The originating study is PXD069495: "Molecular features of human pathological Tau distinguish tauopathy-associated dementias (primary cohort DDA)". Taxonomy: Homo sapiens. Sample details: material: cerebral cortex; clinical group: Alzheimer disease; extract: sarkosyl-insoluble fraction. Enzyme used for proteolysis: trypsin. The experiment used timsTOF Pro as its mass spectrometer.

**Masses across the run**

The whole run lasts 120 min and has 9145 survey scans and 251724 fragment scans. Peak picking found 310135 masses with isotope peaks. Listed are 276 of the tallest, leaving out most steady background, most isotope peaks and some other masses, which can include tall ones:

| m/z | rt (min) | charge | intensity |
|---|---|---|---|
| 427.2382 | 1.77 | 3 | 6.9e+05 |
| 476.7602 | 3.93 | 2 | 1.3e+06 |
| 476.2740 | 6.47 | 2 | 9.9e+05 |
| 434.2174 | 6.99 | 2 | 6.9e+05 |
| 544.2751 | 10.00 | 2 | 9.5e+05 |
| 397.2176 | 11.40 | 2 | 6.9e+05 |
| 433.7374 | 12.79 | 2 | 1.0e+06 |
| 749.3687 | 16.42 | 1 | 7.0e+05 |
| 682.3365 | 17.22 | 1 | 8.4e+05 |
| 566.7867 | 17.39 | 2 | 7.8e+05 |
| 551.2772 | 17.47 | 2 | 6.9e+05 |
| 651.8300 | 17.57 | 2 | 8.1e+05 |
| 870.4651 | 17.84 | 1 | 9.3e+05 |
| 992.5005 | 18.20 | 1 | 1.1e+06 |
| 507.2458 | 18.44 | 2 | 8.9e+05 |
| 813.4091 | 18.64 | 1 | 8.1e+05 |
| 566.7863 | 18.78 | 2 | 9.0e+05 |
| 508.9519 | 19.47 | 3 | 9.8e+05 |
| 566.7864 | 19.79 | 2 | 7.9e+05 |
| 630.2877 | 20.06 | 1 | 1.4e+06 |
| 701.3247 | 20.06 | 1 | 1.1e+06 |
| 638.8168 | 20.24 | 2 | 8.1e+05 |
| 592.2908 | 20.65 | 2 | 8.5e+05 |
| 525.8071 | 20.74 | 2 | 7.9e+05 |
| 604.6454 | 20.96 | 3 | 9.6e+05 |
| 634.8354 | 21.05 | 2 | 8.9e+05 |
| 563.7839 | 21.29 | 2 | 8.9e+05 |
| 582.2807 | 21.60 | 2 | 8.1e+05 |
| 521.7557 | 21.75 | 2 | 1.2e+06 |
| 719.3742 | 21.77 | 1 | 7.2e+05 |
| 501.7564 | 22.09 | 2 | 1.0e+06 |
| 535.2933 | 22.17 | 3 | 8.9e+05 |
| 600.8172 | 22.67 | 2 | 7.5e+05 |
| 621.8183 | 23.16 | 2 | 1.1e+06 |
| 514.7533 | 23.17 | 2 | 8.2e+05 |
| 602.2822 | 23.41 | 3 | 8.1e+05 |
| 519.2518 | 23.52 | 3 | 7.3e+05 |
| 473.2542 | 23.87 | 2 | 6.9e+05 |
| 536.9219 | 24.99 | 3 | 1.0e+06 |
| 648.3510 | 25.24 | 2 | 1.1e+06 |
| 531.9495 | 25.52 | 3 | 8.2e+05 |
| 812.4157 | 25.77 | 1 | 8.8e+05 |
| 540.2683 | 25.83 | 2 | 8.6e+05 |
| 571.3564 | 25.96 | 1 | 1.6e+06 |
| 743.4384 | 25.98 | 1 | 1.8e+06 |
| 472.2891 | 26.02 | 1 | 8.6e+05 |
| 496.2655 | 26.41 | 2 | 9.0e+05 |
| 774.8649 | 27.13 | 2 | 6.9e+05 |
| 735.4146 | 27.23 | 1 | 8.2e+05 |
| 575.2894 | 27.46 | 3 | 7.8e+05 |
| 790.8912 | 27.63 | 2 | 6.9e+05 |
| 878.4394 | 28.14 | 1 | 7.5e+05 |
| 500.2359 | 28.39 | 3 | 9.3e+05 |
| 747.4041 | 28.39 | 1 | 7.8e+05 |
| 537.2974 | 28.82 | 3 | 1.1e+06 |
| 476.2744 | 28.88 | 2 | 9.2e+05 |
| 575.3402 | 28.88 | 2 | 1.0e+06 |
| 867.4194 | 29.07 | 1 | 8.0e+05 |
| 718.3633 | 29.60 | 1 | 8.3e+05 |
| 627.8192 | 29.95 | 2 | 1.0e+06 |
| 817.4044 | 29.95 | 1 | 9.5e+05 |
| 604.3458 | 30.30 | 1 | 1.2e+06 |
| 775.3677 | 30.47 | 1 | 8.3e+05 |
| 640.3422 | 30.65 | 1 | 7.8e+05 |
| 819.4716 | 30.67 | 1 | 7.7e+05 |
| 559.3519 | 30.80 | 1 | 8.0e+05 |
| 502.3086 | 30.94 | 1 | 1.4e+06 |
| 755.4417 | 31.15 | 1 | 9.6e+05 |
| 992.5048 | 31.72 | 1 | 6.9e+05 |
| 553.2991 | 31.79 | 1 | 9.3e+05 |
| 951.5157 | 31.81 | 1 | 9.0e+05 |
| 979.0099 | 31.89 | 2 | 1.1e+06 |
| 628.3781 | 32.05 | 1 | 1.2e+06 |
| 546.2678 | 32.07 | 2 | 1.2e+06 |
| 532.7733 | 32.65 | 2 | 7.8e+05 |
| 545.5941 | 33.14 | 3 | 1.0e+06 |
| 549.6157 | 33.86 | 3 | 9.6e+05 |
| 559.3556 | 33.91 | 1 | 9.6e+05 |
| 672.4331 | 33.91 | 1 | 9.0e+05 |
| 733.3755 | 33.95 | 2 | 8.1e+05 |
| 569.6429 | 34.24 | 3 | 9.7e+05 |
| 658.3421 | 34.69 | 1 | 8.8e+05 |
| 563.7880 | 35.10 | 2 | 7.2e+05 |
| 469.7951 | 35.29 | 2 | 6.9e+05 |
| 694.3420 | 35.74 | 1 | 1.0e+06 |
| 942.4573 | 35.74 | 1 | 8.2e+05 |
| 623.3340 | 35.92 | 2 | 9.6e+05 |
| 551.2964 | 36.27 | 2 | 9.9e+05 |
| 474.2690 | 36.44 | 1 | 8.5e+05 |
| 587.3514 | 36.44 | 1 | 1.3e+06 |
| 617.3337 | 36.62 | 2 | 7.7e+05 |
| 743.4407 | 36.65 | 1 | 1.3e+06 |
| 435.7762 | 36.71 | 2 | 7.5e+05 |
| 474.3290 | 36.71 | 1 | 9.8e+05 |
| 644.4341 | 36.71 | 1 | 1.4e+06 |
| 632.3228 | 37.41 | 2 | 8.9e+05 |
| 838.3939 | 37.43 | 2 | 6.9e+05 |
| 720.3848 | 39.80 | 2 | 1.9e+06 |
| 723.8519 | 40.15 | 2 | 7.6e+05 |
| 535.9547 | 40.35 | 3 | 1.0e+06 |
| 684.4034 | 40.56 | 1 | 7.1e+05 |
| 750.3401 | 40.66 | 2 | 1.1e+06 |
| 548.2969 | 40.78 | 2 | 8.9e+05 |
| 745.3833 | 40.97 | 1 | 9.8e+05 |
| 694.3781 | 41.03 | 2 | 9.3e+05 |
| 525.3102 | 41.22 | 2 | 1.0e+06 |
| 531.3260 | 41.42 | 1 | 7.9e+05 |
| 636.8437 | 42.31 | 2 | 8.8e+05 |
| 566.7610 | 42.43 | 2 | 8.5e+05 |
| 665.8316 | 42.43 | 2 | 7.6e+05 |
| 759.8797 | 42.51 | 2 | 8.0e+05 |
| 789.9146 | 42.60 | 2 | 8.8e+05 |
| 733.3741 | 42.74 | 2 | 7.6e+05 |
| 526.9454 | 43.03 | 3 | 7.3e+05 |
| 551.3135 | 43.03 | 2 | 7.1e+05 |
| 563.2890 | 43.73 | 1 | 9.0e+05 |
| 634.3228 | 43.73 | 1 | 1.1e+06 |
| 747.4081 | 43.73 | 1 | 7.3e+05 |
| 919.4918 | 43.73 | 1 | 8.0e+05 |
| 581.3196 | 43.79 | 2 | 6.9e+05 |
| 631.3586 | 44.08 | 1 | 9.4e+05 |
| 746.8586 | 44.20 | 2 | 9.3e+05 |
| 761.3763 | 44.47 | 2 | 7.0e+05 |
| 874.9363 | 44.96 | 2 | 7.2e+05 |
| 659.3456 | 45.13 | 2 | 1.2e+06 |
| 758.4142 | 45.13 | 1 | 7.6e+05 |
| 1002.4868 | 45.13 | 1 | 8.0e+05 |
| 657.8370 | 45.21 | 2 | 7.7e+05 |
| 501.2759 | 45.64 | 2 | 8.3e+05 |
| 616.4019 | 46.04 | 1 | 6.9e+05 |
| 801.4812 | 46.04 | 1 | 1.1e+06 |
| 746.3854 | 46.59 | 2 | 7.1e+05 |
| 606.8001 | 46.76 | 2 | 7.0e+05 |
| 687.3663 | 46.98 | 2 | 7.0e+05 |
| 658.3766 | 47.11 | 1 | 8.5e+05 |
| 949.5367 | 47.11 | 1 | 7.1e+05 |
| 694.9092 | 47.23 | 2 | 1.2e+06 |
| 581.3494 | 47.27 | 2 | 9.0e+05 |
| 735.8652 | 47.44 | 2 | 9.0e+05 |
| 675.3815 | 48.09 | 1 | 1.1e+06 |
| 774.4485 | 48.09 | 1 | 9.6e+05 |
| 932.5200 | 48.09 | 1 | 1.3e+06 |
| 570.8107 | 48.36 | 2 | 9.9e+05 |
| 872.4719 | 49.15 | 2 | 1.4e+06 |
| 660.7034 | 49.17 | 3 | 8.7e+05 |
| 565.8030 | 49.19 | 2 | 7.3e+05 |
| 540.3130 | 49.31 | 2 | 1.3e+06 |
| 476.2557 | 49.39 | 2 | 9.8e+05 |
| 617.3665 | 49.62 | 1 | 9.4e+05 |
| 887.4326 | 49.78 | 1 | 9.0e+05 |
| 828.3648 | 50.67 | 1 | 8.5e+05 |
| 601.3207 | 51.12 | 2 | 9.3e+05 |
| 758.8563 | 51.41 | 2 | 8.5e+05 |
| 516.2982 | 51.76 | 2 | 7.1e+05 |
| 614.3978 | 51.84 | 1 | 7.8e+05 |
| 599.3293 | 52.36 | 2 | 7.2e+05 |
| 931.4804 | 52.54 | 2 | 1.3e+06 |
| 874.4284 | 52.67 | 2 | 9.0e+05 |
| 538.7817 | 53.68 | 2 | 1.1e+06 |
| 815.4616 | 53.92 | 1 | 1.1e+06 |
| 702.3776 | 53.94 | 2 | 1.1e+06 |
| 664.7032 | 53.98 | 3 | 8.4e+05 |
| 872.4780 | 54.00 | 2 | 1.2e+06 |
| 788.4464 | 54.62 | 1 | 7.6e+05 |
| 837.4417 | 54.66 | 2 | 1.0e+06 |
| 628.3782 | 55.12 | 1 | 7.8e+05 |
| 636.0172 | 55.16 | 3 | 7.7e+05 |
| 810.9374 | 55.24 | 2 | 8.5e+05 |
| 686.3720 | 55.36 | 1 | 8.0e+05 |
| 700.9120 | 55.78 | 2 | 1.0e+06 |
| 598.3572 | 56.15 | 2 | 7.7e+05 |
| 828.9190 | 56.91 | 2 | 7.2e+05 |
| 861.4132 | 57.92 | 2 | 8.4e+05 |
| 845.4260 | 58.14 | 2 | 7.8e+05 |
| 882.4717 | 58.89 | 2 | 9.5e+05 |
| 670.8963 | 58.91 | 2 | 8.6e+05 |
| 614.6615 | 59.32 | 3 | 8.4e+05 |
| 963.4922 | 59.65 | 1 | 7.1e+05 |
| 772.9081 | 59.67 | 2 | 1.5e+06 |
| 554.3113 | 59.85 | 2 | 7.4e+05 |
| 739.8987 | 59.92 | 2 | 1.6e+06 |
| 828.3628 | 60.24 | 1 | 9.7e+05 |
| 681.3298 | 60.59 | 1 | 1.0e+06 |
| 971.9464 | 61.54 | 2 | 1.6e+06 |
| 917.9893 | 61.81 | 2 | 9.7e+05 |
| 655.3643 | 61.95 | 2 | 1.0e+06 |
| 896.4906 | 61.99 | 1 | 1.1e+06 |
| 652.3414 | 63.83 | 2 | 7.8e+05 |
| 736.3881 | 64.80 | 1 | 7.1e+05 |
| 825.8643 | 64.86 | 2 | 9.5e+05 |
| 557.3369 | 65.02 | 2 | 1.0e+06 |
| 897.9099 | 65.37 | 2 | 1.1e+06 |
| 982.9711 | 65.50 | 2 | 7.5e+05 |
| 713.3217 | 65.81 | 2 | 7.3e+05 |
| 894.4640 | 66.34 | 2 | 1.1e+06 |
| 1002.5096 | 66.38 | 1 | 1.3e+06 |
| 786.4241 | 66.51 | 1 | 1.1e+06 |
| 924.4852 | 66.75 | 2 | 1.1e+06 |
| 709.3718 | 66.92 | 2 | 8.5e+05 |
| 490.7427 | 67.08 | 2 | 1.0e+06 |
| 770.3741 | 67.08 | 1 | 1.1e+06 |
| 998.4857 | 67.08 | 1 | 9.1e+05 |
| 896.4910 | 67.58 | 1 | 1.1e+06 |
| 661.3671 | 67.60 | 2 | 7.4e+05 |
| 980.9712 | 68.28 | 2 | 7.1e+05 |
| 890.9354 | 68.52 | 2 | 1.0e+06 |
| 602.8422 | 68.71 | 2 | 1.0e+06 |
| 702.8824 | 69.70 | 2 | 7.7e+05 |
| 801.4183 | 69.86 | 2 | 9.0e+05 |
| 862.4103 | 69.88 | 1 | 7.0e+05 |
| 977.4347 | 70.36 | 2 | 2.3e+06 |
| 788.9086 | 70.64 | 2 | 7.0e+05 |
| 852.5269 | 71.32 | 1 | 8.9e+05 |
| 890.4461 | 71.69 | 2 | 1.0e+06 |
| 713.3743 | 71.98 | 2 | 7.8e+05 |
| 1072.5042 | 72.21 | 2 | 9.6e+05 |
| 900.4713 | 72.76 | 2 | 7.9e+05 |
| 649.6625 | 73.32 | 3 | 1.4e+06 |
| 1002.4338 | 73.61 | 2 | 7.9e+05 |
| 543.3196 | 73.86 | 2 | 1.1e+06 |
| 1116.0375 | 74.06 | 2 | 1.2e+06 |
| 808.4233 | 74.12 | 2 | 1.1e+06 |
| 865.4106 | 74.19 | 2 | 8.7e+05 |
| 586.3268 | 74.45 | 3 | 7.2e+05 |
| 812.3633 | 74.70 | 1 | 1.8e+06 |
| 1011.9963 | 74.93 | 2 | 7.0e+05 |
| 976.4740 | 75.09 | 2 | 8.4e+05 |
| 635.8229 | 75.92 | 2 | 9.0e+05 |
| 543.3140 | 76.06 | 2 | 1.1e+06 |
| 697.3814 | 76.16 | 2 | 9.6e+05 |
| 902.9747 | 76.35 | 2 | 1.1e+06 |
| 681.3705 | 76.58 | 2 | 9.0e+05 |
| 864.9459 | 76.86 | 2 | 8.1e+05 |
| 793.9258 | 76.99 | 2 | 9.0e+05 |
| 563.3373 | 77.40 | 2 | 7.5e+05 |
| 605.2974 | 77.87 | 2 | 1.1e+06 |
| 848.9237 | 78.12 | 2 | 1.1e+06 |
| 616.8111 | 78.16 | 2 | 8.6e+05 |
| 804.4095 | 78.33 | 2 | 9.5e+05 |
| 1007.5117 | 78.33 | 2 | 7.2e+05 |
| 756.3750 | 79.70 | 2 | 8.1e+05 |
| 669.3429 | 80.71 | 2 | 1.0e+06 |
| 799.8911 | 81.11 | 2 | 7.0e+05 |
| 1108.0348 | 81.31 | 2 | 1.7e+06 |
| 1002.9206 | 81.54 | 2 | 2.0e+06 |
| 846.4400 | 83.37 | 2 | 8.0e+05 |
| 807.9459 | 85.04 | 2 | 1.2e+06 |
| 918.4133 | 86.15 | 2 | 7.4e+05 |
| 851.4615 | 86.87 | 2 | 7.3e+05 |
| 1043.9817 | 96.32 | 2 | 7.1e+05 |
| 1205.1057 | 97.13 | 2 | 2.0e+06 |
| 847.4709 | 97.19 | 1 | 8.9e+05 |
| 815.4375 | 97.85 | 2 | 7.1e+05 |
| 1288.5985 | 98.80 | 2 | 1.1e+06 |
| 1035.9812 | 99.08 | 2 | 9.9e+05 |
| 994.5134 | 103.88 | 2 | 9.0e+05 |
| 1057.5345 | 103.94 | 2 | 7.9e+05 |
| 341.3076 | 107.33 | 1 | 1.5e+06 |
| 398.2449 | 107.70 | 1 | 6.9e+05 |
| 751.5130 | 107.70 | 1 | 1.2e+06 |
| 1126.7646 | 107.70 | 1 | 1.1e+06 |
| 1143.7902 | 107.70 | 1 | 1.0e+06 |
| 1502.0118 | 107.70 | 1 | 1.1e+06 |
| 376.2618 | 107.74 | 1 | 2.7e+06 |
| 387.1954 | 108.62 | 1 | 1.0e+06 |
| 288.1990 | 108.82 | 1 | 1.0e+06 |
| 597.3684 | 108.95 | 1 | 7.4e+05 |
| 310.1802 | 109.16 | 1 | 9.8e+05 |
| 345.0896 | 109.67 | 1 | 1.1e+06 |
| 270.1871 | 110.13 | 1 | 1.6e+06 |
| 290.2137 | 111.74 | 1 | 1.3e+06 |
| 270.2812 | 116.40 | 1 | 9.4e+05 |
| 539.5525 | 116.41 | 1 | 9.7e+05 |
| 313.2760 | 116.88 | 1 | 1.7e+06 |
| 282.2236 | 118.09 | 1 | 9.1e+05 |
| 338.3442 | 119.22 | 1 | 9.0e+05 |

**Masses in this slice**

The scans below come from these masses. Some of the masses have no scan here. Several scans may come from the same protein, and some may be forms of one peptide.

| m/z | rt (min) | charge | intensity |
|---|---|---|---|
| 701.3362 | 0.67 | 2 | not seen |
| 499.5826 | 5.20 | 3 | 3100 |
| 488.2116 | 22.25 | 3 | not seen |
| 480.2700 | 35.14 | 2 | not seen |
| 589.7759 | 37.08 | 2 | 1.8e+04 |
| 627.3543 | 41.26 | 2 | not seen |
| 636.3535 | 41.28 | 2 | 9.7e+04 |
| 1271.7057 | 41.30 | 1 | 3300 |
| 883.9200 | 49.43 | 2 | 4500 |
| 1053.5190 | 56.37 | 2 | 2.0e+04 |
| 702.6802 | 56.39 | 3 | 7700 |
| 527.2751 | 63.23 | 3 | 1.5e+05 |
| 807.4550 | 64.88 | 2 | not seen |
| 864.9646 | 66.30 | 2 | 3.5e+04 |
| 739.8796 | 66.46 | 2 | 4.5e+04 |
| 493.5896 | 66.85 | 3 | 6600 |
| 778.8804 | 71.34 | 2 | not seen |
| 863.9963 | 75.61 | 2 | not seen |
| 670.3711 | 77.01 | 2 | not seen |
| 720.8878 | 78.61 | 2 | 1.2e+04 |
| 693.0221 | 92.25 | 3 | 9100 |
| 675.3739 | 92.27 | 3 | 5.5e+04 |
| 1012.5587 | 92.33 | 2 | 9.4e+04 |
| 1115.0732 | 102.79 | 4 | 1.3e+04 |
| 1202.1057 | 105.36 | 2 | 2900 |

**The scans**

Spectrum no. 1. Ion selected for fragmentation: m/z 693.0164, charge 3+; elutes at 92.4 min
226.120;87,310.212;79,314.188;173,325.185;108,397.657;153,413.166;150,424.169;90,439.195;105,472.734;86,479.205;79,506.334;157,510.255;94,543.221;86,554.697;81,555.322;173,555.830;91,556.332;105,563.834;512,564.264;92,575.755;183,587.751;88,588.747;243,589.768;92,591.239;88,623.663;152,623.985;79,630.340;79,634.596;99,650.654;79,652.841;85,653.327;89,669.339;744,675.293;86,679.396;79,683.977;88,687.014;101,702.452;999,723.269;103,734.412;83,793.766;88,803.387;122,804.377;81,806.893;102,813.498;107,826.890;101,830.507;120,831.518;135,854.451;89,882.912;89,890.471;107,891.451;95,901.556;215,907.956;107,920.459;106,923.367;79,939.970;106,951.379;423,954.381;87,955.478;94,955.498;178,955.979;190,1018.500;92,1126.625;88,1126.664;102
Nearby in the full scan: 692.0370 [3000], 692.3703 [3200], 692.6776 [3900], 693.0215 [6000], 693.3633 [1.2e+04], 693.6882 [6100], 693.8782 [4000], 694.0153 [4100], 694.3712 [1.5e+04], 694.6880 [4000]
Interpreted peaks: 506.334 (y4); 702.452 (y6); 830.507 (y7); 901.556 (y8); 1126.664 (y10); 563.834 (y10++); 669.339 (y18+++); 951.379 (b9); 555.322 (y10-NH3++); 687.014 (prec-H2O+++); 310.212 (internal-PVL); 325.185 (internal-VPQ)
Call: APPSVFAEVPQAQPVLVFK + an iron(III) ion in place of three protons (+52.911 Da) (site open)
Assignment confidence: toss-up, 40%

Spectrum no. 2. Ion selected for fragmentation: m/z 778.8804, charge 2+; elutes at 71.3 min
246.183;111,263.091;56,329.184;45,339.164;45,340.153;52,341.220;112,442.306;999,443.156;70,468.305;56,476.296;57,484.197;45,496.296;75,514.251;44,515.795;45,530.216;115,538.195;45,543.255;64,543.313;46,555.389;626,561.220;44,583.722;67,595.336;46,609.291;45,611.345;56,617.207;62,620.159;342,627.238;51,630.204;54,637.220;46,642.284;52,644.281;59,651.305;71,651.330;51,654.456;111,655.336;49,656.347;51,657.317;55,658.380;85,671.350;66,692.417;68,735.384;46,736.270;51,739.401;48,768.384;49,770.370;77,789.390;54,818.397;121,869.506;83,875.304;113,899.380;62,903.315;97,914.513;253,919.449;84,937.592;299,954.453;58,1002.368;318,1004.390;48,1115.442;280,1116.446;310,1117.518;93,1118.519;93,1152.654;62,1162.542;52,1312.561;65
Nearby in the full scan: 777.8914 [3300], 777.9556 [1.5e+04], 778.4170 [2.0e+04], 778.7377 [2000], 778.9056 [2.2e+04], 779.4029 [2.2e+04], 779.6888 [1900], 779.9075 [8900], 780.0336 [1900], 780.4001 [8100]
Interpreted peaks: 246.183 (y2); 442.306 (y4); 555.389 (y5); 654.456 (y6); 937.592 (y8); 620.159 (b5); 1002.368 (b8); 1115.442 (b9); 770.370 (prec-NH3++); 496.296 (internal-PWVL); 692.417 (internal-PWVLPV); 1116.446 (b9 isotope)
Call: TDDC[+47.9847]HPWVLPVVK
Assignment confidence: long shot, 35%

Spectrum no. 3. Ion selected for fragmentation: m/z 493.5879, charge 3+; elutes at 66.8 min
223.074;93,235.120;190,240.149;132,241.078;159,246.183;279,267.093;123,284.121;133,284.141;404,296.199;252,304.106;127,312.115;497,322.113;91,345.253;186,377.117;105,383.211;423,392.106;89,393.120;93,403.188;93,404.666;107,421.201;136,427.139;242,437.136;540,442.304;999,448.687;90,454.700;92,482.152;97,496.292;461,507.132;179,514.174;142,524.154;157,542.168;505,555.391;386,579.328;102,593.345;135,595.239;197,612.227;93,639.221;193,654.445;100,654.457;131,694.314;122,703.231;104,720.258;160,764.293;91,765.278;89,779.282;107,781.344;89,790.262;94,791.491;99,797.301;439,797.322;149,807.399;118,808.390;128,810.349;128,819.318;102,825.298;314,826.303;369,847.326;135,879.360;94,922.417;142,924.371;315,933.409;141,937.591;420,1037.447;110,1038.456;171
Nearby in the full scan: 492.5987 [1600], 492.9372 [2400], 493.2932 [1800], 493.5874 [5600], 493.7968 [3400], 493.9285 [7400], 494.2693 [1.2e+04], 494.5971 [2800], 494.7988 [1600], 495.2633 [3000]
Interpreted peaks: 246.183 (y2); 345.253 (y3); 442.304 (y4); 555.391 (y5); 654.457 (y6); 937.591 (y8); 542.168 (b4); 639.221 (b5); 825.298 (b6); 924.371 (b7); 1037.447 (b8); 524.154 (b4-H2O); 377.117 (a3); 514.174 (a4); 797.301 (a6); 296.199 (internal-PVV); 383.211 (internal-PWV); 421.201 (internal-HPW); 427.139 (internal-DC[+71.0371]H); 496.292 (internal-PWVL); 593.345 (internal-PWVLP)
Call: DDC[+71.0371]HPWVLPVVK
Assignment confidence: near certain, 99%

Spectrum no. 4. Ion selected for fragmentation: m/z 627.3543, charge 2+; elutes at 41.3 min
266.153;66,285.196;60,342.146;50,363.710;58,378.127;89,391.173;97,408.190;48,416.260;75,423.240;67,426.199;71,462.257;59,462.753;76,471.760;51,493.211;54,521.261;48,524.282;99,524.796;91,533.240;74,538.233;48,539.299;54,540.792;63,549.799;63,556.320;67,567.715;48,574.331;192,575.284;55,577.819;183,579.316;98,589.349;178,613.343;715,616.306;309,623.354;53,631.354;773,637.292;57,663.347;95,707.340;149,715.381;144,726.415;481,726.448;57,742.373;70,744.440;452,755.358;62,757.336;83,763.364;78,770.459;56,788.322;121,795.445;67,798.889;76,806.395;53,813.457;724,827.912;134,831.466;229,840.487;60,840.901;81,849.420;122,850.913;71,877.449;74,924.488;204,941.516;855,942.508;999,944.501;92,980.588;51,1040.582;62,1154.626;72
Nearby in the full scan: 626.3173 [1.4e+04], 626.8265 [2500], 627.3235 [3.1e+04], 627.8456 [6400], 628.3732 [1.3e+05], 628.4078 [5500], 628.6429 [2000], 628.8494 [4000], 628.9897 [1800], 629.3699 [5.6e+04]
Interpreted peaks: 416.260 (y4); 574.331 (y6); 631.354 (y7); 744.440 (y8); 813.457 (y9); 941.516 (y10); 1040.582 (y11); 1154.626 (y13); 577.819 (y13++); 623.354 (b7); 556.320 (y6-H2O); 613.343 (y7-H2O); 726.415 (y8-H2O); 795.445 (y9-H2O); 924.488 (y10-NH3); 462.257 (y10-H2O++); 462.753 (y10-NH3++); 540.792 (y12-NH3++); 423.240 (b5-H2O); 663.347 (b8-NH3); 877.449 (b11-H2O)
Call: VGGVQS[-18.0106]LGGTGALR
Assignment confidence: very likely, 85%

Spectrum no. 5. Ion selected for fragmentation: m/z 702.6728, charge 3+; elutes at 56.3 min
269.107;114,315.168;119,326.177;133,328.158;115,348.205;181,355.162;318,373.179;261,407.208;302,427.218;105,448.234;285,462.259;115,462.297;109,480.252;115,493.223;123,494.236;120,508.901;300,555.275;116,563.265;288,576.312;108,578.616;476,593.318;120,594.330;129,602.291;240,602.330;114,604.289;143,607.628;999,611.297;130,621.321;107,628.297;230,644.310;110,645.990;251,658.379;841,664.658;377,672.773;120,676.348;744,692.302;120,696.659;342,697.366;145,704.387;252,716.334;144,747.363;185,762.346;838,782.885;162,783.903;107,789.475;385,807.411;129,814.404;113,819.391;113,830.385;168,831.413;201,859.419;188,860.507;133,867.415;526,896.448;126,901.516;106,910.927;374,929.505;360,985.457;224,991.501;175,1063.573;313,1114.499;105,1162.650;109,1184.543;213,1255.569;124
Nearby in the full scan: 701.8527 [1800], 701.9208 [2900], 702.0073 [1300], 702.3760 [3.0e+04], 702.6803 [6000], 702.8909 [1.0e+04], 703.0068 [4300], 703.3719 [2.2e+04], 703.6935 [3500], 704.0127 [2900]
Interpreted peaks: 448.234 (y3); 563.265 (y4); 676.348 (y5); 407.208 (y6++); 985.457 (y8); 493.223 (y8++); 1184.543 (y10); 1255.569 (y11); 628.297 (y11++); 762.346 (y13++); 867.415 (y15++); 910.927 (y16++); 355.162 (b4-H2O); 696.659 (prec-H2O+++); 348.205 (internal-PIH); 621.321 (internal-PIHMAA)
Call: N[+0.9840]GLSPIHMAAQGDHLDC[+71.0371]VR
Assignment confidence: very likely, 85%
Next best: NGLSPIHMAAQGDHLDC[+71.0371]VR as its M+1 isotope - long shot, 5%
Either deamidation, or the instrument picked a heavier isotope.

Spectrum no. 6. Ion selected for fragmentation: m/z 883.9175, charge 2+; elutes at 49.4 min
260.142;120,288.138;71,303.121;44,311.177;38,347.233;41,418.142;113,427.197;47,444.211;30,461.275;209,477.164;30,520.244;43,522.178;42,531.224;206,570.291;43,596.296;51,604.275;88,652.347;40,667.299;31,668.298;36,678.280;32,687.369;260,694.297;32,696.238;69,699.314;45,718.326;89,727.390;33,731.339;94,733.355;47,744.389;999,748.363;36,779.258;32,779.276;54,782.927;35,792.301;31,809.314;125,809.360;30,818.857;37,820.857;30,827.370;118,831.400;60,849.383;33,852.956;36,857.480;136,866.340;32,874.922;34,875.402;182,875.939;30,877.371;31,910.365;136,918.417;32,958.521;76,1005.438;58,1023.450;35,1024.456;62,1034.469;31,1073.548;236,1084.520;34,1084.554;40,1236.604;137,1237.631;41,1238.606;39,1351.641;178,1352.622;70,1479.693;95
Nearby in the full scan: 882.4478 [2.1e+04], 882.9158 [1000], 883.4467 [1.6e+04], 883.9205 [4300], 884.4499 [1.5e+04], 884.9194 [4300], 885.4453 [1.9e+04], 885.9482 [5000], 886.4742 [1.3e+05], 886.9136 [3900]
Interpreted peaks: 347.233 (y3); 461.275 (y5); 687.369 (y7); 744.389 (y8); 857.480 (y9); 958.521 (y10); 1073.548 (y11); 1236.604 (y12); 1351.641 (y13); 1479.693 (y14); 827.370 (y15++); 288.138 (b2); 531.224 (b4); 694.297 (b5); 809.314 (b6); 910.365 (b7); 1023.450 (b8); 731.339 (y14-H2O++); 818.857 (y15-NH3++); 1005.438 (b8-H2O); 260.142 (a2); 874.922 (prec-H2O++); 875.402 (prec-NH3++); 418.142 (internal-C[+71.0371]QD)
Call: LC[+71.0371]QDYDTIGPEGGSLK
Assignment confidence: near certain, 99%

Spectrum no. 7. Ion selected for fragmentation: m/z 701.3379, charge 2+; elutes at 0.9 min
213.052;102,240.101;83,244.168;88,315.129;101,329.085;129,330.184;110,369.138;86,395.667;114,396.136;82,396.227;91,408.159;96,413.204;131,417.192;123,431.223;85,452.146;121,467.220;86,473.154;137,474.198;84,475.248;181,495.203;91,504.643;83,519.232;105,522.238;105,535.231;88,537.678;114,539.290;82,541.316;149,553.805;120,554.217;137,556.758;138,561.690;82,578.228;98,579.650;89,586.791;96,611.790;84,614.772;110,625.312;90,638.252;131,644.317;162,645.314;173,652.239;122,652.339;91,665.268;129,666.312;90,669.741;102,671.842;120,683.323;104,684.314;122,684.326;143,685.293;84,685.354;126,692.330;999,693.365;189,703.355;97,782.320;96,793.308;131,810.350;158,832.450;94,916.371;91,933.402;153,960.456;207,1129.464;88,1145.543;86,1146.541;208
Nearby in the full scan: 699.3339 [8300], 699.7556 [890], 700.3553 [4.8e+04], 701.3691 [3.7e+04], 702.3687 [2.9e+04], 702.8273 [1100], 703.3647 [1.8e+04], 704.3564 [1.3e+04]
Interpreted peaks: 475.248 (y4); 960.456 (y8); 1145.543 (y10); 685.354 (y6-NH3); 240.101 (b2-NH3); 554.217 (b5-NH3); 810.350 (b7-H2O); 692.330 (prec-H2O++); 315.129 (internal-GQE)
Call: QQGQEEQVQEAK
Assignment confidence: likely, 70%

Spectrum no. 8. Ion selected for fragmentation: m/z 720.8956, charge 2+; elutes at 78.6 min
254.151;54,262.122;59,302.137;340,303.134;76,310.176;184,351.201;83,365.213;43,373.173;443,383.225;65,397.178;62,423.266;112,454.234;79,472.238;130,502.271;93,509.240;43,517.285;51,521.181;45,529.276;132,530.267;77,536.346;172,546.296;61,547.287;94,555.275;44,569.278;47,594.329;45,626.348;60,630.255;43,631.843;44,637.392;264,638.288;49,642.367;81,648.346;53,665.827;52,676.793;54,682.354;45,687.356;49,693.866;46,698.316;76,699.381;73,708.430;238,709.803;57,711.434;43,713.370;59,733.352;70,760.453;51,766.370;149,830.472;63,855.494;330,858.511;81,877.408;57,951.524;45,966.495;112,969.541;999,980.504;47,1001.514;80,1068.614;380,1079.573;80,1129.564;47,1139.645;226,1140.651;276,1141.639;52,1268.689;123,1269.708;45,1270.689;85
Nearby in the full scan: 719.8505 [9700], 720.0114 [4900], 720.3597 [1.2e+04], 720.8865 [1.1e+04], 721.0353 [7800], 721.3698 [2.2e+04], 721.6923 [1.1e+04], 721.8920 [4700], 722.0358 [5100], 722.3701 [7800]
Interpreted peaks: 310.176 (y2); 423.266 (y3); 536.346 (y4); 637.392 (y5); 708.430 (y6); 855.494 (y7); 969.541 (y8); 1068.614 (y9); 1139.645 (y10); 1268.689 (y11); 302.137 (b3); 373.173 (b4); 472.238 (b5); 733.352 (b7); 951.524 (y8-H2O); 454.234 (b5-H2O); 1140.651 (y10 isotope)
Call: TAEAVNFATLLYK
Assignment confidence: near certain, 99%

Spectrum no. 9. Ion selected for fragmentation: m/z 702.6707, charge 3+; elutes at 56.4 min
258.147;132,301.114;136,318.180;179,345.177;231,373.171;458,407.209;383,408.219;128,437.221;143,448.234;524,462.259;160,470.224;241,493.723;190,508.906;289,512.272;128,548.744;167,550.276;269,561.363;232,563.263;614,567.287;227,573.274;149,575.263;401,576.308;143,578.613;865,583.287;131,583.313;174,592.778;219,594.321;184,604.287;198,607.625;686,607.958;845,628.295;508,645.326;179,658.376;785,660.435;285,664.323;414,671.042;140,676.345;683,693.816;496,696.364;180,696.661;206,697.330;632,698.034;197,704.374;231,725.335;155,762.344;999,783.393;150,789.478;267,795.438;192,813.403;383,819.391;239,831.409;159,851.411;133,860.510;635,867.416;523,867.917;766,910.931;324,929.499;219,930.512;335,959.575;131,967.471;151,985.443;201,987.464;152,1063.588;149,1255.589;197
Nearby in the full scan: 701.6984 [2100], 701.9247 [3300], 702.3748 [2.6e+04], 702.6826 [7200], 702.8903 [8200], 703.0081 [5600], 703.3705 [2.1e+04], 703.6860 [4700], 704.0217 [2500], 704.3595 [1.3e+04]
The same precursor as scan 5 and at about the same time. Shared peaks include that scan's y5, y6++, y8, y11, y11++, y13++, y15++ and y16++.
Interpreted peaks: 448.234 (y3); 563.263 (y4); 676.345 (y5); 813.403 (y6); 407.209 (y6++); 985.443 (y8); 592.778 (y10++); 1255.589 (y11); 628.295 (y11++); 693.816 (y12++); 762.344 (y13++); 867.416 (y15++); 910.931 (y16++); 607.625 (y16+++); 967.471 (y17++); 664.323 (y18+++); 373.171 (b4); 470.224 (b5); 583.313 (b6); 851.411 (b8); 548.744 (y9-NH3++); 987.464 (y18-NH3++); 258.147 (a3); 345.177 (a4); 696.661 (prec-H2O+++); 301.114 (internal-QGD); 607.958 (y16+++ isotope); 867.917 (y15++ isotope)
Call: N[+0.9840]GLSPIHMAAQGDHLDC[+71.0371]VR
Assignment confidence: near certain, 98%

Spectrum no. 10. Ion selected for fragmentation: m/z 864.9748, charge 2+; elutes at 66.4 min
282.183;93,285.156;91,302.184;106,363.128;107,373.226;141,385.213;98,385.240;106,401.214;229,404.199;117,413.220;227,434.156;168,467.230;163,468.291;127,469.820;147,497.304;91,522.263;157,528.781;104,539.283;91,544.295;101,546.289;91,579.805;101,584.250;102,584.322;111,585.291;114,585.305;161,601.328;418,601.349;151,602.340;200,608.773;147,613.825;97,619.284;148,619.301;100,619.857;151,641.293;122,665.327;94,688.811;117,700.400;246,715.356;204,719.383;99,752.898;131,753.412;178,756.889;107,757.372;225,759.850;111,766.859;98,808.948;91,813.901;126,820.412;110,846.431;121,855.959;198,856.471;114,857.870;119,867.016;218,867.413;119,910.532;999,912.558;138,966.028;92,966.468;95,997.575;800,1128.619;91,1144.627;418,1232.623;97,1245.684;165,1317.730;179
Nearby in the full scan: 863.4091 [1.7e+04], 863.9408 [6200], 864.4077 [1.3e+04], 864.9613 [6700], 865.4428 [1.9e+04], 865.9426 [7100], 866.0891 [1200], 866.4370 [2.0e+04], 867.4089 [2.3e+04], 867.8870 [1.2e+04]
Interpreted peaks: 401.214 (y3); 601.328 (y5); 700.400 (y6); 910.532 (y8); 997.575 (y9); 1144.627 (y10); 1245.684 (y11); 285.156 (b3); 413.220 (b4); 585.305 (b6); 1128.619 (b11); 467.230 (b5-NH3); 855.959 (prec-H2O++); 856.471 (prec-NH3++)
Call: LGNQATFSPIVTVEPR
Assignment confidence: near certain, 99%

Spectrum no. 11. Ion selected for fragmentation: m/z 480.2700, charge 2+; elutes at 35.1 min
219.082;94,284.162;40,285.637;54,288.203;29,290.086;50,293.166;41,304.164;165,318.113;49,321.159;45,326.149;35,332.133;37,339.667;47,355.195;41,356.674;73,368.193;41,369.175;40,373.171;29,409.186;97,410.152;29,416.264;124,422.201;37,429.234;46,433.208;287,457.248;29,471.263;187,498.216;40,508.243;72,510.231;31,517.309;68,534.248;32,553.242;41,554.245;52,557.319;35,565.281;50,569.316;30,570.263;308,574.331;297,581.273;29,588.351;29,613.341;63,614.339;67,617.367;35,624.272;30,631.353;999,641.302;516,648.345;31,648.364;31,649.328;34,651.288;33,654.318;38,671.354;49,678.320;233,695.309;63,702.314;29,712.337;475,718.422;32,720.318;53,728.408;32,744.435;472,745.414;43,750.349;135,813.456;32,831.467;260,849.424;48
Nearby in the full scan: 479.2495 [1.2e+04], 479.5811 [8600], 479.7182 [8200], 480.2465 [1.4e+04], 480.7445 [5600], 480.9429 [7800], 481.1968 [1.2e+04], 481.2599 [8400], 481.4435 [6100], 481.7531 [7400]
Against scan 4, the neutral mass is about 294.17 Da lighter. Recurring here: that scan's y4, y6, y7 and y8.
Interpreted peaks: 288.203 (y2); 416.264 (y4); 517.309 (y5); 574.331 (y6); 631.353 (y7); 744.435 (y8); 831.467 (y9); 613.341 (y7-H2O); 813.456 (y9-H2O); 368.193 (b4-H2O); 369.175 (b4-NH3); 654.318 (b8-H2O); 471.263 (prec-H2O++)
Call: QSLGGTGALR
Assignment confidence: near certain, 99%

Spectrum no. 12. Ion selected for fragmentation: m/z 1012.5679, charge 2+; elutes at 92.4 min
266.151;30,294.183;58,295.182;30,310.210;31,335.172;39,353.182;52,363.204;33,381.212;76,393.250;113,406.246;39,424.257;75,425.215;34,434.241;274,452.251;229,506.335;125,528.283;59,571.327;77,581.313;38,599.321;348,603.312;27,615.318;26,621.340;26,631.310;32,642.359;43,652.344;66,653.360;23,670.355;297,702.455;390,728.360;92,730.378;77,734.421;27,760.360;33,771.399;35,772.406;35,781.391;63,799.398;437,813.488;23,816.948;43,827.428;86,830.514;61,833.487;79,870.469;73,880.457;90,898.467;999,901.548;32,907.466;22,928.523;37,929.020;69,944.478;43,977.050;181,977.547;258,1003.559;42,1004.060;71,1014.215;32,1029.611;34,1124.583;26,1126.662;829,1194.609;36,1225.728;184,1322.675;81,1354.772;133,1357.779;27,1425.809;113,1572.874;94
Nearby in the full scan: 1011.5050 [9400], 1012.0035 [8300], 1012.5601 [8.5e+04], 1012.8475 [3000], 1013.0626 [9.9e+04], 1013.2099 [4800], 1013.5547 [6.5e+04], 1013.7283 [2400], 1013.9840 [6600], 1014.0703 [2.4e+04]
Interpreted peaks: 294.183 (y2); 393.250 (y3); 506.335 (y4); 702.455 (y6); 830.514 (y7); 901.548 (y8); 1029.611 (y9); 1126.662 (y10); 1225.728 (y11); 1354.772 (y12); 1425.809 (y13); 1572.874 (y14); 928.523 (y17++); 977.050 (y18++); 266.151 (b3); 353.182 (b4); 452.251 (b5); 599.321 (b6); 670.355 (b7); 799.398 (b8); 898.467 (b9); 1194.609 (b12); 1322.675 (b13); 813.488 (y7-NH3); 335.172 (b4-H2O); 434.241 (b5-H2O); 581.313 (b6-H2O); 652.344 (b7-H2O); 781.391 (b8-H2O); 880.457 (b9-H2O); 424.257 (a5); 571.327 (a6); 642.359 (a7); 771.399 (a8); 870.469 (a9); 1003.559 (prec-H2O++); 1004.060 (prec-NH3++); 381.212 (internal-PPSV); 425.215 (internal-PQAQ); 528.283 (internal-PPSVF); 621.340 (internal-PQAQPV); 631.310 (internal-PSVFAE); 929.020 (y17++ isotope); 977.547 (y18++ isotope)
Call: APPSVFAEVPQAQPVLVFK
Assignment confidence: near certain, 99%

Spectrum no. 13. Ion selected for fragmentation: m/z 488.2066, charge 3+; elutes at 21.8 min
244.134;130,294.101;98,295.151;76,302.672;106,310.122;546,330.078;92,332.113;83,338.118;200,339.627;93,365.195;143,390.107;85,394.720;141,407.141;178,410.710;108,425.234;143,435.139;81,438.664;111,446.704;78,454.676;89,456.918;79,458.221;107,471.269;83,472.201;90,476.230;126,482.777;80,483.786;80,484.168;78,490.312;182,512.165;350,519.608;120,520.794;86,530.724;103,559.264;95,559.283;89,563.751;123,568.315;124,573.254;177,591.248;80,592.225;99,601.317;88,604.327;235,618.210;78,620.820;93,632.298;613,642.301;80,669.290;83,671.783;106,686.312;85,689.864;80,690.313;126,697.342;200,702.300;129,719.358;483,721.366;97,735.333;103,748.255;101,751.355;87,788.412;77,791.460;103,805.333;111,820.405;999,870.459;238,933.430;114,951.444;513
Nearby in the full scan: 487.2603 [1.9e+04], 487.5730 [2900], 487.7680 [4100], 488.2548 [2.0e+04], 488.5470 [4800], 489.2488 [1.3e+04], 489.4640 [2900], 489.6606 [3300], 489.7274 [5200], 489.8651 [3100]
Interpreted peaks: 604.327 (y5); 302.672 (y5++); 719.358 (y6); 820.405 (y7); 410.710 (y7++); 951.444 (y8); 476.230 (y8++); 338.118 (b2); 512.165 (b3); 933.430 (y8-H2O); 592.225 (b9-H2O++); 310.122 (a2); 484.168 (a3); 407.141 (internal-C[+71.0371]MT)
Call: C[+71.0371]YC[+71.0371]MTDDKVDK
Assignment confidence: near certain, 99%

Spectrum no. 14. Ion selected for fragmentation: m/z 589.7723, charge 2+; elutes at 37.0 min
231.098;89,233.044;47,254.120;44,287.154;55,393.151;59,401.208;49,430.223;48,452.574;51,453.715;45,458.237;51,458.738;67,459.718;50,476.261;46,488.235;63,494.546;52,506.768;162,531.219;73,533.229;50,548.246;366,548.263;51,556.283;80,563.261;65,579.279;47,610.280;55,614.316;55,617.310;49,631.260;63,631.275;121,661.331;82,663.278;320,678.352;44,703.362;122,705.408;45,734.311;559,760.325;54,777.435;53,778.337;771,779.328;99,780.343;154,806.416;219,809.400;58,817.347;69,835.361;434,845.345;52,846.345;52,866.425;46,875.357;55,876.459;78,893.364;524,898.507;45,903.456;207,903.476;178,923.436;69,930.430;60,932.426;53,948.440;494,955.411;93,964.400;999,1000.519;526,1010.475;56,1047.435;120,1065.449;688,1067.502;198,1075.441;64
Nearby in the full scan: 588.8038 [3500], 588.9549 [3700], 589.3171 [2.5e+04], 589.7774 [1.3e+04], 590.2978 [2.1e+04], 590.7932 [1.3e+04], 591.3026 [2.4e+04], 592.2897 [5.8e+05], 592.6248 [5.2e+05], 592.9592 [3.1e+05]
Interpreted peaks: 231.098 (y2); 631.275 (y5); 778.337 (y6); 893.364 (y7); 964.400 (y8); 1065.449 (y9); 533.229 (y9++); 401.208 (b4); 548.263 (b5); 948.440 (b8); 760.325 (y6-H2O); 875.357 (y7-H2O); 1047.435 (y9-H2O); 930.430 (b8-H2O); 548.246 (internal-DFRE)
Call: LTADFREDPD
Assignment confidence: near certain, 99%

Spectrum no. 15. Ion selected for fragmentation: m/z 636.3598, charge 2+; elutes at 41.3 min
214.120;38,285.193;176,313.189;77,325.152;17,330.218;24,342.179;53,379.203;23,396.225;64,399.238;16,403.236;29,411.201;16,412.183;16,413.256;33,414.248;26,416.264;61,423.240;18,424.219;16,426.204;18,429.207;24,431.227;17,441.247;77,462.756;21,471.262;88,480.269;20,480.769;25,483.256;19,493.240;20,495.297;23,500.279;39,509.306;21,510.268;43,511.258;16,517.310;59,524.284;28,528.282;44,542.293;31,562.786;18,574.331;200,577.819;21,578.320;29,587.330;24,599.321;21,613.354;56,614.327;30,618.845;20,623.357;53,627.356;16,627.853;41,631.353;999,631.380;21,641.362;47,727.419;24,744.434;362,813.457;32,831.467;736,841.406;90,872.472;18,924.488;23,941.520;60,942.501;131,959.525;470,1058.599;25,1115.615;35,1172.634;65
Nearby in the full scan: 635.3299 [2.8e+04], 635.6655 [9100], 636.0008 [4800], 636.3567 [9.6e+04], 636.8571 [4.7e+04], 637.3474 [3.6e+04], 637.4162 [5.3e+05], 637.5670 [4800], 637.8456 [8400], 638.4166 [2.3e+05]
Compared with scan 4, the neutral mass is about 18.01 Da heavier. The peaks in common include scan 4's y4, y6, y7 and y8. Moved by the same mass: that scan's b7 to 641.362, y9 to 831.467, y10 to 959.525, y11 to 1058.599, y13 to 1172.634.
Interpreted peaks: 416.264 (y4); 517.310 (y5); 574.331 (y6); 631.353 (y7); 744.434 (y8); 831.467 (y9); 959.525 (y10); 480.269 (y10++); 1058.599 (y11); 1115.615 (y12); 1172.634 (y13); 214.120 (b3); 313.189 (b4); 441.247 (b5); 528.282 (b6); 641.362 (b7); 399.238 (y4-NH3); 500.279 (y5-NH3); 613.354 (y7-H2O); 614.327 (y7-NH3); 727.419 (y8-NH3); 813.457 (y9-H2O); 941.520 (y10-H2O); 942.501 (y10-NH3); 471.262 (y10-H2O++); 577.819 (y13-H2O++); 578.320 (y13-NH3++); 423.240 (b5-H2O); 424.219 (b5-NH3); 510.268 (b6-H2O); 511.258 (b6-NH3); 623.357 (b7-H2O); 285.193 (a4); 627.356 (prec-H2O++); 627.853 (prec-NH3++); 342.179 (internal-GGVQ)
Call: VGGVQSLGGTGALR
Assignment confidence: near certain, 99%

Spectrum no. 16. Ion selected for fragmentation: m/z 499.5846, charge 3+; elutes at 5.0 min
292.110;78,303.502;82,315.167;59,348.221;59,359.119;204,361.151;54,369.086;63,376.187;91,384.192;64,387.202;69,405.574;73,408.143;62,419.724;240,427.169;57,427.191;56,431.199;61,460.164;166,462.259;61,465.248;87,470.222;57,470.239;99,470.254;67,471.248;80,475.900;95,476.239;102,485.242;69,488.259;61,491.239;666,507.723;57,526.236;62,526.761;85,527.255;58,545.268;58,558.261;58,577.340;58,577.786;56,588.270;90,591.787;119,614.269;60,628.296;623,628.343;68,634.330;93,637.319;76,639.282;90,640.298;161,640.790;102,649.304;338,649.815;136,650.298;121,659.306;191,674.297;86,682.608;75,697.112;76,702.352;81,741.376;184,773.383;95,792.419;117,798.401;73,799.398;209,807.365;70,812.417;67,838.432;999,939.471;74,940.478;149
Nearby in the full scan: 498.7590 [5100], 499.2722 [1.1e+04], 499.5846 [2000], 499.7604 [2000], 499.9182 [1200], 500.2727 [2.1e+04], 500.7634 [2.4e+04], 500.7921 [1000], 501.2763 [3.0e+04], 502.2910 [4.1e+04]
Interpreted peaks: 491.239 (y4); 628.296 (y5); 741.376 (y6); 838.432 (y7); 419.724 (y7++); 939.471 (y8); 470.239 (y8++); 591.787 (y10++); 649.304 (y11++); 475.900 (y12+++); 315.167 (b3); 558.261 (b5); 659.306 (b6); 640.298 (y11-H2O++); 640.790 (y11-NH3++); 359.119 (internal-DDQ); 460.164 (internal-DDQT); 476.239 (y12+++ isotope)
Call: AKDDQTPLHC[+71.0371]AAR
Assignment confidence: near certain, 99%

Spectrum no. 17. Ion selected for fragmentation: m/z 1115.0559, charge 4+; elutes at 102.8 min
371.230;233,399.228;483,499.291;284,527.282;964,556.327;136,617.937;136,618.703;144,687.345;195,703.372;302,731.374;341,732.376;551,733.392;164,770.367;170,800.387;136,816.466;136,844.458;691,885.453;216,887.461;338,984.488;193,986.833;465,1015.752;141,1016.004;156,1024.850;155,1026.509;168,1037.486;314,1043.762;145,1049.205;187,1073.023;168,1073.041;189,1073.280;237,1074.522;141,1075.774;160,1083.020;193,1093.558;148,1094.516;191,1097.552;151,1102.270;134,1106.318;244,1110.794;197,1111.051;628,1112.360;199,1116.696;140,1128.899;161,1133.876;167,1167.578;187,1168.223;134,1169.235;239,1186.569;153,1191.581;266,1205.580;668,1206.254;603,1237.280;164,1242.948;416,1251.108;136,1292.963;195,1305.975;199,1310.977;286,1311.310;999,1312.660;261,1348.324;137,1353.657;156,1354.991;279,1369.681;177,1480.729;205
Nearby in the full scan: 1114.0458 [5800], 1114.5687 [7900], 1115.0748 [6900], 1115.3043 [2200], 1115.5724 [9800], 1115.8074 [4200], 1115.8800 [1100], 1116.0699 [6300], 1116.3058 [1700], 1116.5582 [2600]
Interpreted peaks: 687.345 (y5); 885.453 (y7); 1128.899 (y30+++); 1242.948 (y33+++); 1310.977 (y35+++); 1353.657 (y36+++); 399.228 (b4); 527.282 (b5); 731.374 (b7); 844.458 (b8); 1191.581 (b33+++); 371.230 (a4); 499.291 (a5); 816.466 (a8); 1110.794 (prec-NH3++++); 1111.051 (prec-NH3++++ isotope); 1311.310 (y35+++ isotope)
Call: GLDLQGFLNDLENAPEFSIVVLHAC[+71.0371]AHNPTGIDPTPEQWK
Assignment confidence: toss-up, 60%

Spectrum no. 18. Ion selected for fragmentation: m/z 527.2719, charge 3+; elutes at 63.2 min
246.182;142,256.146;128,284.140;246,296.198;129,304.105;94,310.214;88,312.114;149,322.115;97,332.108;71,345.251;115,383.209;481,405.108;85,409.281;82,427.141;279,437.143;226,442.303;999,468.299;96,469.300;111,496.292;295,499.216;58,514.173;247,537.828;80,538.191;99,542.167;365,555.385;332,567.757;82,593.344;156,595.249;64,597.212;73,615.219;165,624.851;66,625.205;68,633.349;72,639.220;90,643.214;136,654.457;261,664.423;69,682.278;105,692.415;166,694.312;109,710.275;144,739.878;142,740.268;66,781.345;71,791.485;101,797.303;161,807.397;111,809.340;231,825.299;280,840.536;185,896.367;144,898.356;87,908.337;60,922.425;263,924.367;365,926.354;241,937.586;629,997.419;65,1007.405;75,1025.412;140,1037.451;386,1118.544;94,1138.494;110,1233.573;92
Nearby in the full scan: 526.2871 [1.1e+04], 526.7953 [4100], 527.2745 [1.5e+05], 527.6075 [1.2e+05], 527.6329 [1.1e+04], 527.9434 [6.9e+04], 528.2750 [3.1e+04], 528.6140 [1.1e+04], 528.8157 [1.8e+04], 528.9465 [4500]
Against scan 3, this peptide measures about 101.05 Da heavier. Shared peaks include that scan's y2, y3, y4, y5, y6 and y8. Shifted by that mass: scan 3's b4 to 643.214 (b5 here), b5 to 740.268 (b6 here), b6 to 926.354 (b7 here), b7 to 1025.412 (b8 here), b8 to 1138.494 (b9 here).
Interpreted peaks: 246.182 (y2); 345.251 (y3); 442.303 (y4); 555.385 (y5); 654.457 (y6); 840.536 (y7); 937.586 (y8); 469.300 (y8++); 537.828 (y9++); 624.851 (y10++); 739.878 (y12++); 332.108 (b3); 643.214 (b5); 322.115 (b5++); 740.268 (b6); 926.354 (b7); 1025.412 (b8); 1138.494 (b9); 625.205 (b5-H2O); 908.337 (b7-H2O); 1007.405 (b8-H2O); 615.219 (a5); 898.356 (a7); 997.419 (a8); 296.198 (internal-PVV); 310.214 (internal-VLP); 383.209 (internal-PWV); 405.108 (internal-DDC[+71.0371]); 409.281 (internal-VLPV); 427.141 (internal-DC[+71.0371]H); 496.292 (internal-PWVL); 542.167 (internal-DDC[+71.0371]H); 593.344 (internal-PWVLP); 595.249 (internal-C[+71.0371]HPW); 692.415 (internal-PWVLPV)
Call: TDDC[+71.0371]HPWVLPVVK
Assignment confidence: near certain, 99%

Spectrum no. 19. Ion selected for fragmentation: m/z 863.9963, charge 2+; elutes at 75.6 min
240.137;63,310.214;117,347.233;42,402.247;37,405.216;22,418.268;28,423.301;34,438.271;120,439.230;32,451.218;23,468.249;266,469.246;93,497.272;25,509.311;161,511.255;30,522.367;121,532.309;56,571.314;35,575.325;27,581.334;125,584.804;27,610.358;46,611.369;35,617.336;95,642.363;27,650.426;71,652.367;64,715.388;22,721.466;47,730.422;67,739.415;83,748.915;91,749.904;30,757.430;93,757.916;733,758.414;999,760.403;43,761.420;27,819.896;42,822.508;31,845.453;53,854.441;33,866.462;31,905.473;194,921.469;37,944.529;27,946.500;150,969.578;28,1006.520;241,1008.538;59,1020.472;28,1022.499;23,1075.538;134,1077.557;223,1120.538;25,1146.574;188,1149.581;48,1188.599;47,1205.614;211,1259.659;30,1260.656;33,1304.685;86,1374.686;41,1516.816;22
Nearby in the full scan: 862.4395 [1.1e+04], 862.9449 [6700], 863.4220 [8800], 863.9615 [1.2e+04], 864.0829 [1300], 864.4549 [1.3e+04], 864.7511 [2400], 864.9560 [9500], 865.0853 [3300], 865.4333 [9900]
Interpreted peaks: 347.233 (y3); 418.268 (y4); 532.309 (y5); 758.414 (y7); 905.473 (y8); 1006.520 (y9); 1077.557 (y10); 1205.614 (y11); 1304.685 (y12); 757.916 (y14++); 310.214 (b3); 423.301 (b4); 522.367 (b5); 650.426 (b6); 721.466 (b7); 822.508 (b8); 969.578 (b9); 1188.599 (y11-NH3); 748.915 (y14-H2O++); 438.271 (internal-PLVQ); 509.311 (internal-PLVQA); 511.255 (internal-PENAV); 610.358 (internal-PLVQAT)
Call: LVPLVQATFPENAVTK
Assignment confidence: near certain, 99%

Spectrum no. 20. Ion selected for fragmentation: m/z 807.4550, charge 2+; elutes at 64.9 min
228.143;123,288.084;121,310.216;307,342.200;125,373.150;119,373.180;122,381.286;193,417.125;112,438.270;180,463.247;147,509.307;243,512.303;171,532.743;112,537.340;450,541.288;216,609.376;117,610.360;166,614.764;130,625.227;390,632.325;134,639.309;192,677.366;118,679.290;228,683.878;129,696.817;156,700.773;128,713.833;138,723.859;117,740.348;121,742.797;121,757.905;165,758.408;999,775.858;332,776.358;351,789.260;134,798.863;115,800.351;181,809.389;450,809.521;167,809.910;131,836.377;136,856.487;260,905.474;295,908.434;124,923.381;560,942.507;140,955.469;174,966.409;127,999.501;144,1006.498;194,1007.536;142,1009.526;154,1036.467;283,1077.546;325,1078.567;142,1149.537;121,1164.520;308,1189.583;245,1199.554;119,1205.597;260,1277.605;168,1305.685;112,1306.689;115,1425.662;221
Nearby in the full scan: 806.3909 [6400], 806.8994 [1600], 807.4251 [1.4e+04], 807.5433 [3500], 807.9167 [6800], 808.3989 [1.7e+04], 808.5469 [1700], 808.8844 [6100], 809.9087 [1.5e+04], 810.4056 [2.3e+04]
Against scan 19, this peptide measures about 113.08 Da lighter. Shared peaks include that scan's y7, y8, y10, y11 and y14++. Moved by the same mass: that scan's b4 to 310.216 (b3 here), b6 to 537.340 (b5 here), b9 to 856.487 (b8 here).
Interpreted peaks: 758.408 (y7); 905.474 (y8); 1077.546 (y10); 1205.597 (y11); 757.905 (y14++); 310.216 (b3); 537.340 (b5); 856.487 (b8); 438.270 (internal-PLVQ); 509.307 (internal-PLVQA)
Call: VPLVQATFPENAVTK
Assignment confidence: toss-up, 50%

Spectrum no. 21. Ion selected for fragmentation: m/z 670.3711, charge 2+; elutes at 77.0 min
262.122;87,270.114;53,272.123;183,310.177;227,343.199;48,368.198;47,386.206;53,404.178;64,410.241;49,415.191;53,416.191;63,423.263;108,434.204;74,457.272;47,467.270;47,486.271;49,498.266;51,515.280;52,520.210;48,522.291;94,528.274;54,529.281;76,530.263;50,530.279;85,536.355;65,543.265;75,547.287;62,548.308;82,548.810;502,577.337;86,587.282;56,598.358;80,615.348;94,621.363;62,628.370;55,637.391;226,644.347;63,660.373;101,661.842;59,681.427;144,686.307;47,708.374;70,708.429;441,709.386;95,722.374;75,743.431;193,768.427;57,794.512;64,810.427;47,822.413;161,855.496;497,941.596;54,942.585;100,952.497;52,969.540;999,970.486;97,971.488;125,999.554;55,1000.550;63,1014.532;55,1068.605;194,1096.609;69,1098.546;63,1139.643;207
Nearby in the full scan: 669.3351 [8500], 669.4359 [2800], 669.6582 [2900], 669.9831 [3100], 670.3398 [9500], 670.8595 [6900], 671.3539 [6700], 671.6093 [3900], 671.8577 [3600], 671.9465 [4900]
Compared with scan 8, the neutral mass is about 101.05 Da lighter. Recurring here: scan 8's y2, y3, y5, y6, y7, y8, y9 and y10. Moved by the same mass: scan 8's b4 to 272.123 (b3 here).
Interpreted peaks: 310.177 (y2); 423.263 (y3); 637.391 (y5); 708.429 (y6); 855.496 (y7); 969.540 (y8); 1068.605 (y9); 1139.643 (y10); 272.123 (b3); 686.307 (b7-NH3); 434.204 (internal-NFAT)
Call: AEAVNFATLLYK
Assignment confidence: near certain, 99%

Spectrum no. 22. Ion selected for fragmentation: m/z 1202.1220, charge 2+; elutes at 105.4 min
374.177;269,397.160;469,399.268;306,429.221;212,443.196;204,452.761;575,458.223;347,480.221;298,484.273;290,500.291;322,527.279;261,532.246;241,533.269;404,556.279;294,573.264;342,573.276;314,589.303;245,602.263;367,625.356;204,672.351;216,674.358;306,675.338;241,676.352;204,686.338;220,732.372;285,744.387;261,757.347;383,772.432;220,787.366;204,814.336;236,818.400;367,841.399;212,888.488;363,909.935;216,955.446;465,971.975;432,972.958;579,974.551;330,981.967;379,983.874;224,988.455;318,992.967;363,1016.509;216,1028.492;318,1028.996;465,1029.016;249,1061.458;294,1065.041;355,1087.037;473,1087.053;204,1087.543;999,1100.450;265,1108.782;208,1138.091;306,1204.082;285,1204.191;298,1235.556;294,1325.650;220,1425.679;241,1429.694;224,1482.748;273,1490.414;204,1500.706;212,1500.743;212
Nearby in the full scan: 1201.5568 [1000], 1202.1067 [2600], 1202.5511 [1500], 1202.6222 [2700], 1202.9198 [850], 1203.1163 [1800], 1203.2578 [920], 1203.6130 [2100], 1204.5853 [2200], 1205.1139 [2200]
Interpreted peaks: 974.551 (y9); 527.279 (b5); 1429.694 (b13); 1500.743 (b14); 1482.748 (b14-H2O)
Call: GLDLQGFLNDLENAPEFSIVVL
Assignment confidence: toss-up, 55%
Next best: TLAAEM[+15.9949]QELRVRLAEAEETAR - long shot, 15%
More than one peptide fits the precursor and some of the fragments.

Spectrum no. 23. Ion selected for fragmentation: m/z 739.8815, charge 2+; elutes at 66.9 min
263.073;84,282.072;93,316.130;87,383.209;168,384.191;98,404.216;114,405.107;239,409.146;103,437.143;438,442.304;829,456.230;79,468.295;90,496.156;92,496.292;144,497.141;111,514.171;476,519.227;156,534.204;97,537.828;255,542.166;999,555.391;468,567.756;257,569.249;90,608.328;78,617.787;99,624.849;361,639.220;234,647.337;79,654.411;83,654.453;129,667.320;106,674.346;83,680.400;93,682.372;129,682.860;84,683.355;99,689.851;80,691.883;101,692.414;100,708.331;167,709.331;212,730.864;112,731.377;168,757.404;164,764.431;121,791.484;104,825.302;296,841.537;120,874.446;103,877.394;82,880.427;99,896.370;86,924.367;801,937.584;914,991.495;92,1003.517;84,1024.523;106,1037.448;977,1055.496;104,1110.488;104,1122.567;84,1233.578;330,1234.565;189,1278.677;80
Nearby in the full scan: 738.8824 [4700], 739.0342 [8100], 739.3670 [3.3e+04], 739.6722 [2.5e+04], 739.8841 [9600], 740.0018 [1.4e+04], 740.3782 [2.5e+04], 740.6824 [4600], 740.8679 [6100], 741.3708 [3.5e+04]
Same neutral mass as scan 3, at another charge and at about the same time. Shared peaks include scan 3's b5, b6, b7, b8, y4, y5, y6 and y8.
Interpreted peaks: 442.304 (y4); 555.391 (y5); 654.453 (y6); 937.584 (y8); 537.828 (y9++); 624.849 (y10++); 682.372 (y11++); 405.107 (b3); 542.166 (b4); 639.220 (b5); 825.302 (b6); 924.367 (b7); 1037.448 (b8); 519.227 (b8++); 567.756 (b9++); 1233.578 (b10); 514.171 (a4); 896.370 (a7); 730.864 (prec-H2O++); 731.377 (prec-NH3++); 383.209 (internal-PWV); 496.292 (internal-PWVL); 692.414 (internal-PWVLPV)
Call: DDC[+71.0371]HPWVLPVVK
Assignment confidence: near certain, 99%

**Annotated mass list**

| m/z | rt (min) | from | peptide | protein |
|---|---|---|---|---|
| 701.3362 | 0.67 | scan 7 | QQGQEEQVQEAK (uncertain) | ANK1, if the peptide is right |
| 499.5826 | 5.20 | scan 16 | AKDDQTPLHC[+71.0371]AAR | ANK1 |
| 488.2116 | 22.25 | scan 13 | C[+71.0371]YC[+71.0371]MTDDKVDK | ANK1 |
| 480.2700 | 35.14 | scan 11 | QSLGGTGALR | GOT1 |
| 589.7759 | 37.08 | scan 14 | LTADFREDPD | GOT1 |
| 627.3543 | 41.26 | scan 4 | VGGVQS[-18.0106]LGGTGALR | GOT1 |
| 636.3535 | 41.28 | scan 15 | VGGVQSLGGTGALR | GOT1 |
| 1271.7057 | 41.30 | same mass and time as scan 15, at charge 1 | VGGVQSLGGTGALR | GOT1 |
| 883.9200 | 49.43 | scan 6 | LC[+71.0371]QDYDTIGPEGGSLK | ANK1 |
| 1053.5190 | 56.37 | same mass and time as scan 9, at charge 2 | N[+0.9840]GLSPIHMAAQGDHLDC[+71.0371]VR | ANK1 |
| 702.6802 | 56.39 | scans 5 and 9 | N[+0.9840]GLSPIHMAAQGDHLDC[+71.0371]VR | ANK1 |
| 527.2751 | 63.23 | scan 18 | TDDC[+71.0371]HPWVLPVVK | GOT1 |
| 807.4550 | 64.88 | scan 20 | VPLVQATFPENAVTK (uncertain) | ANK1, if the peptide is right |
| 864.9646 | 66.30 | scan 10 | LGNQATFSPIVTVEPR | ANK1 |
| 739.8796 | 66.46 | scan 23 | DDC[+71.0371]HPWVLPVVK | GOT1 |
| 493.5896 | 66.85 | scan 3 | DDC[+71.0371]HPWVLPVVK | GOT1 |
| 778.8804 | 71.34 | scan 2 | TDDC[+47.9847]HPWVLPVVK (only a guess) | GOT1, if the peptide is right |
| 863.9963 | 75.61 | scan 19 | LVPLVQATFPENAVTK | ANK1 |
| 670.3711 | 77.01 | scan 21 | AEAVNFATLLYK | ANK1 |
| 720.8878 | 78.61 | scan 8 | TAEAVNFATLLYK | ANK1 |
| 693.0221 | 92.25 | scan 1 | APPSVFAEVPQAQPVLVFK + an iron(III) ion in place of three protons (+52.911 Da) (site open) (only a guess) | GOT1, if the peptide is right |
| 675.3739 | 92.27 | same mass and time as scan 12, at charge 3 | APPSVFAEVPQAQPVLVFK | GOT1 |
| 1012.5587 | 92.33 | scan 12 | APPSVFAEVPQAQPVLVFK | GOT1 |
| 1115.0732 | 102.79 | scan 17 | GLDLQGFLNDLENAPEFSIVVLHAC[+71.0371]AHNPTGIDPTPEQWK (uncertain) | GOT1, if the peptide is right |
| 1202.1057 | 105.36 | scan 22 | GLDLQGFLNDLENAPEFSIVVL (uncertain) | GOT1, if the peptide is right |

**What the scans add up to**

- Scans 3, 4, 11, 12, 14, 15, 18 and 23: 6 peptides of Aspartate aminotransferase, cytoplasmic (GOT1, P17174). These scans cover residues 2-30, 43-55 and 101-114 of its 413 residues. Scans 1, 2, 17 and 22 may belong here too.
- Scans 5, 6, 8, 9, 10, 13, 16, 19 and 21: 8 peptides of Ankyrin-1 (ANK1, P16157). These scans cover residues 304-322, 467-479, 1069-1084, 1087-1102, 1122-1137, 1219-1231 and 1258-1268 of its 1881 residues. Scans 7 and 20 may belong here too.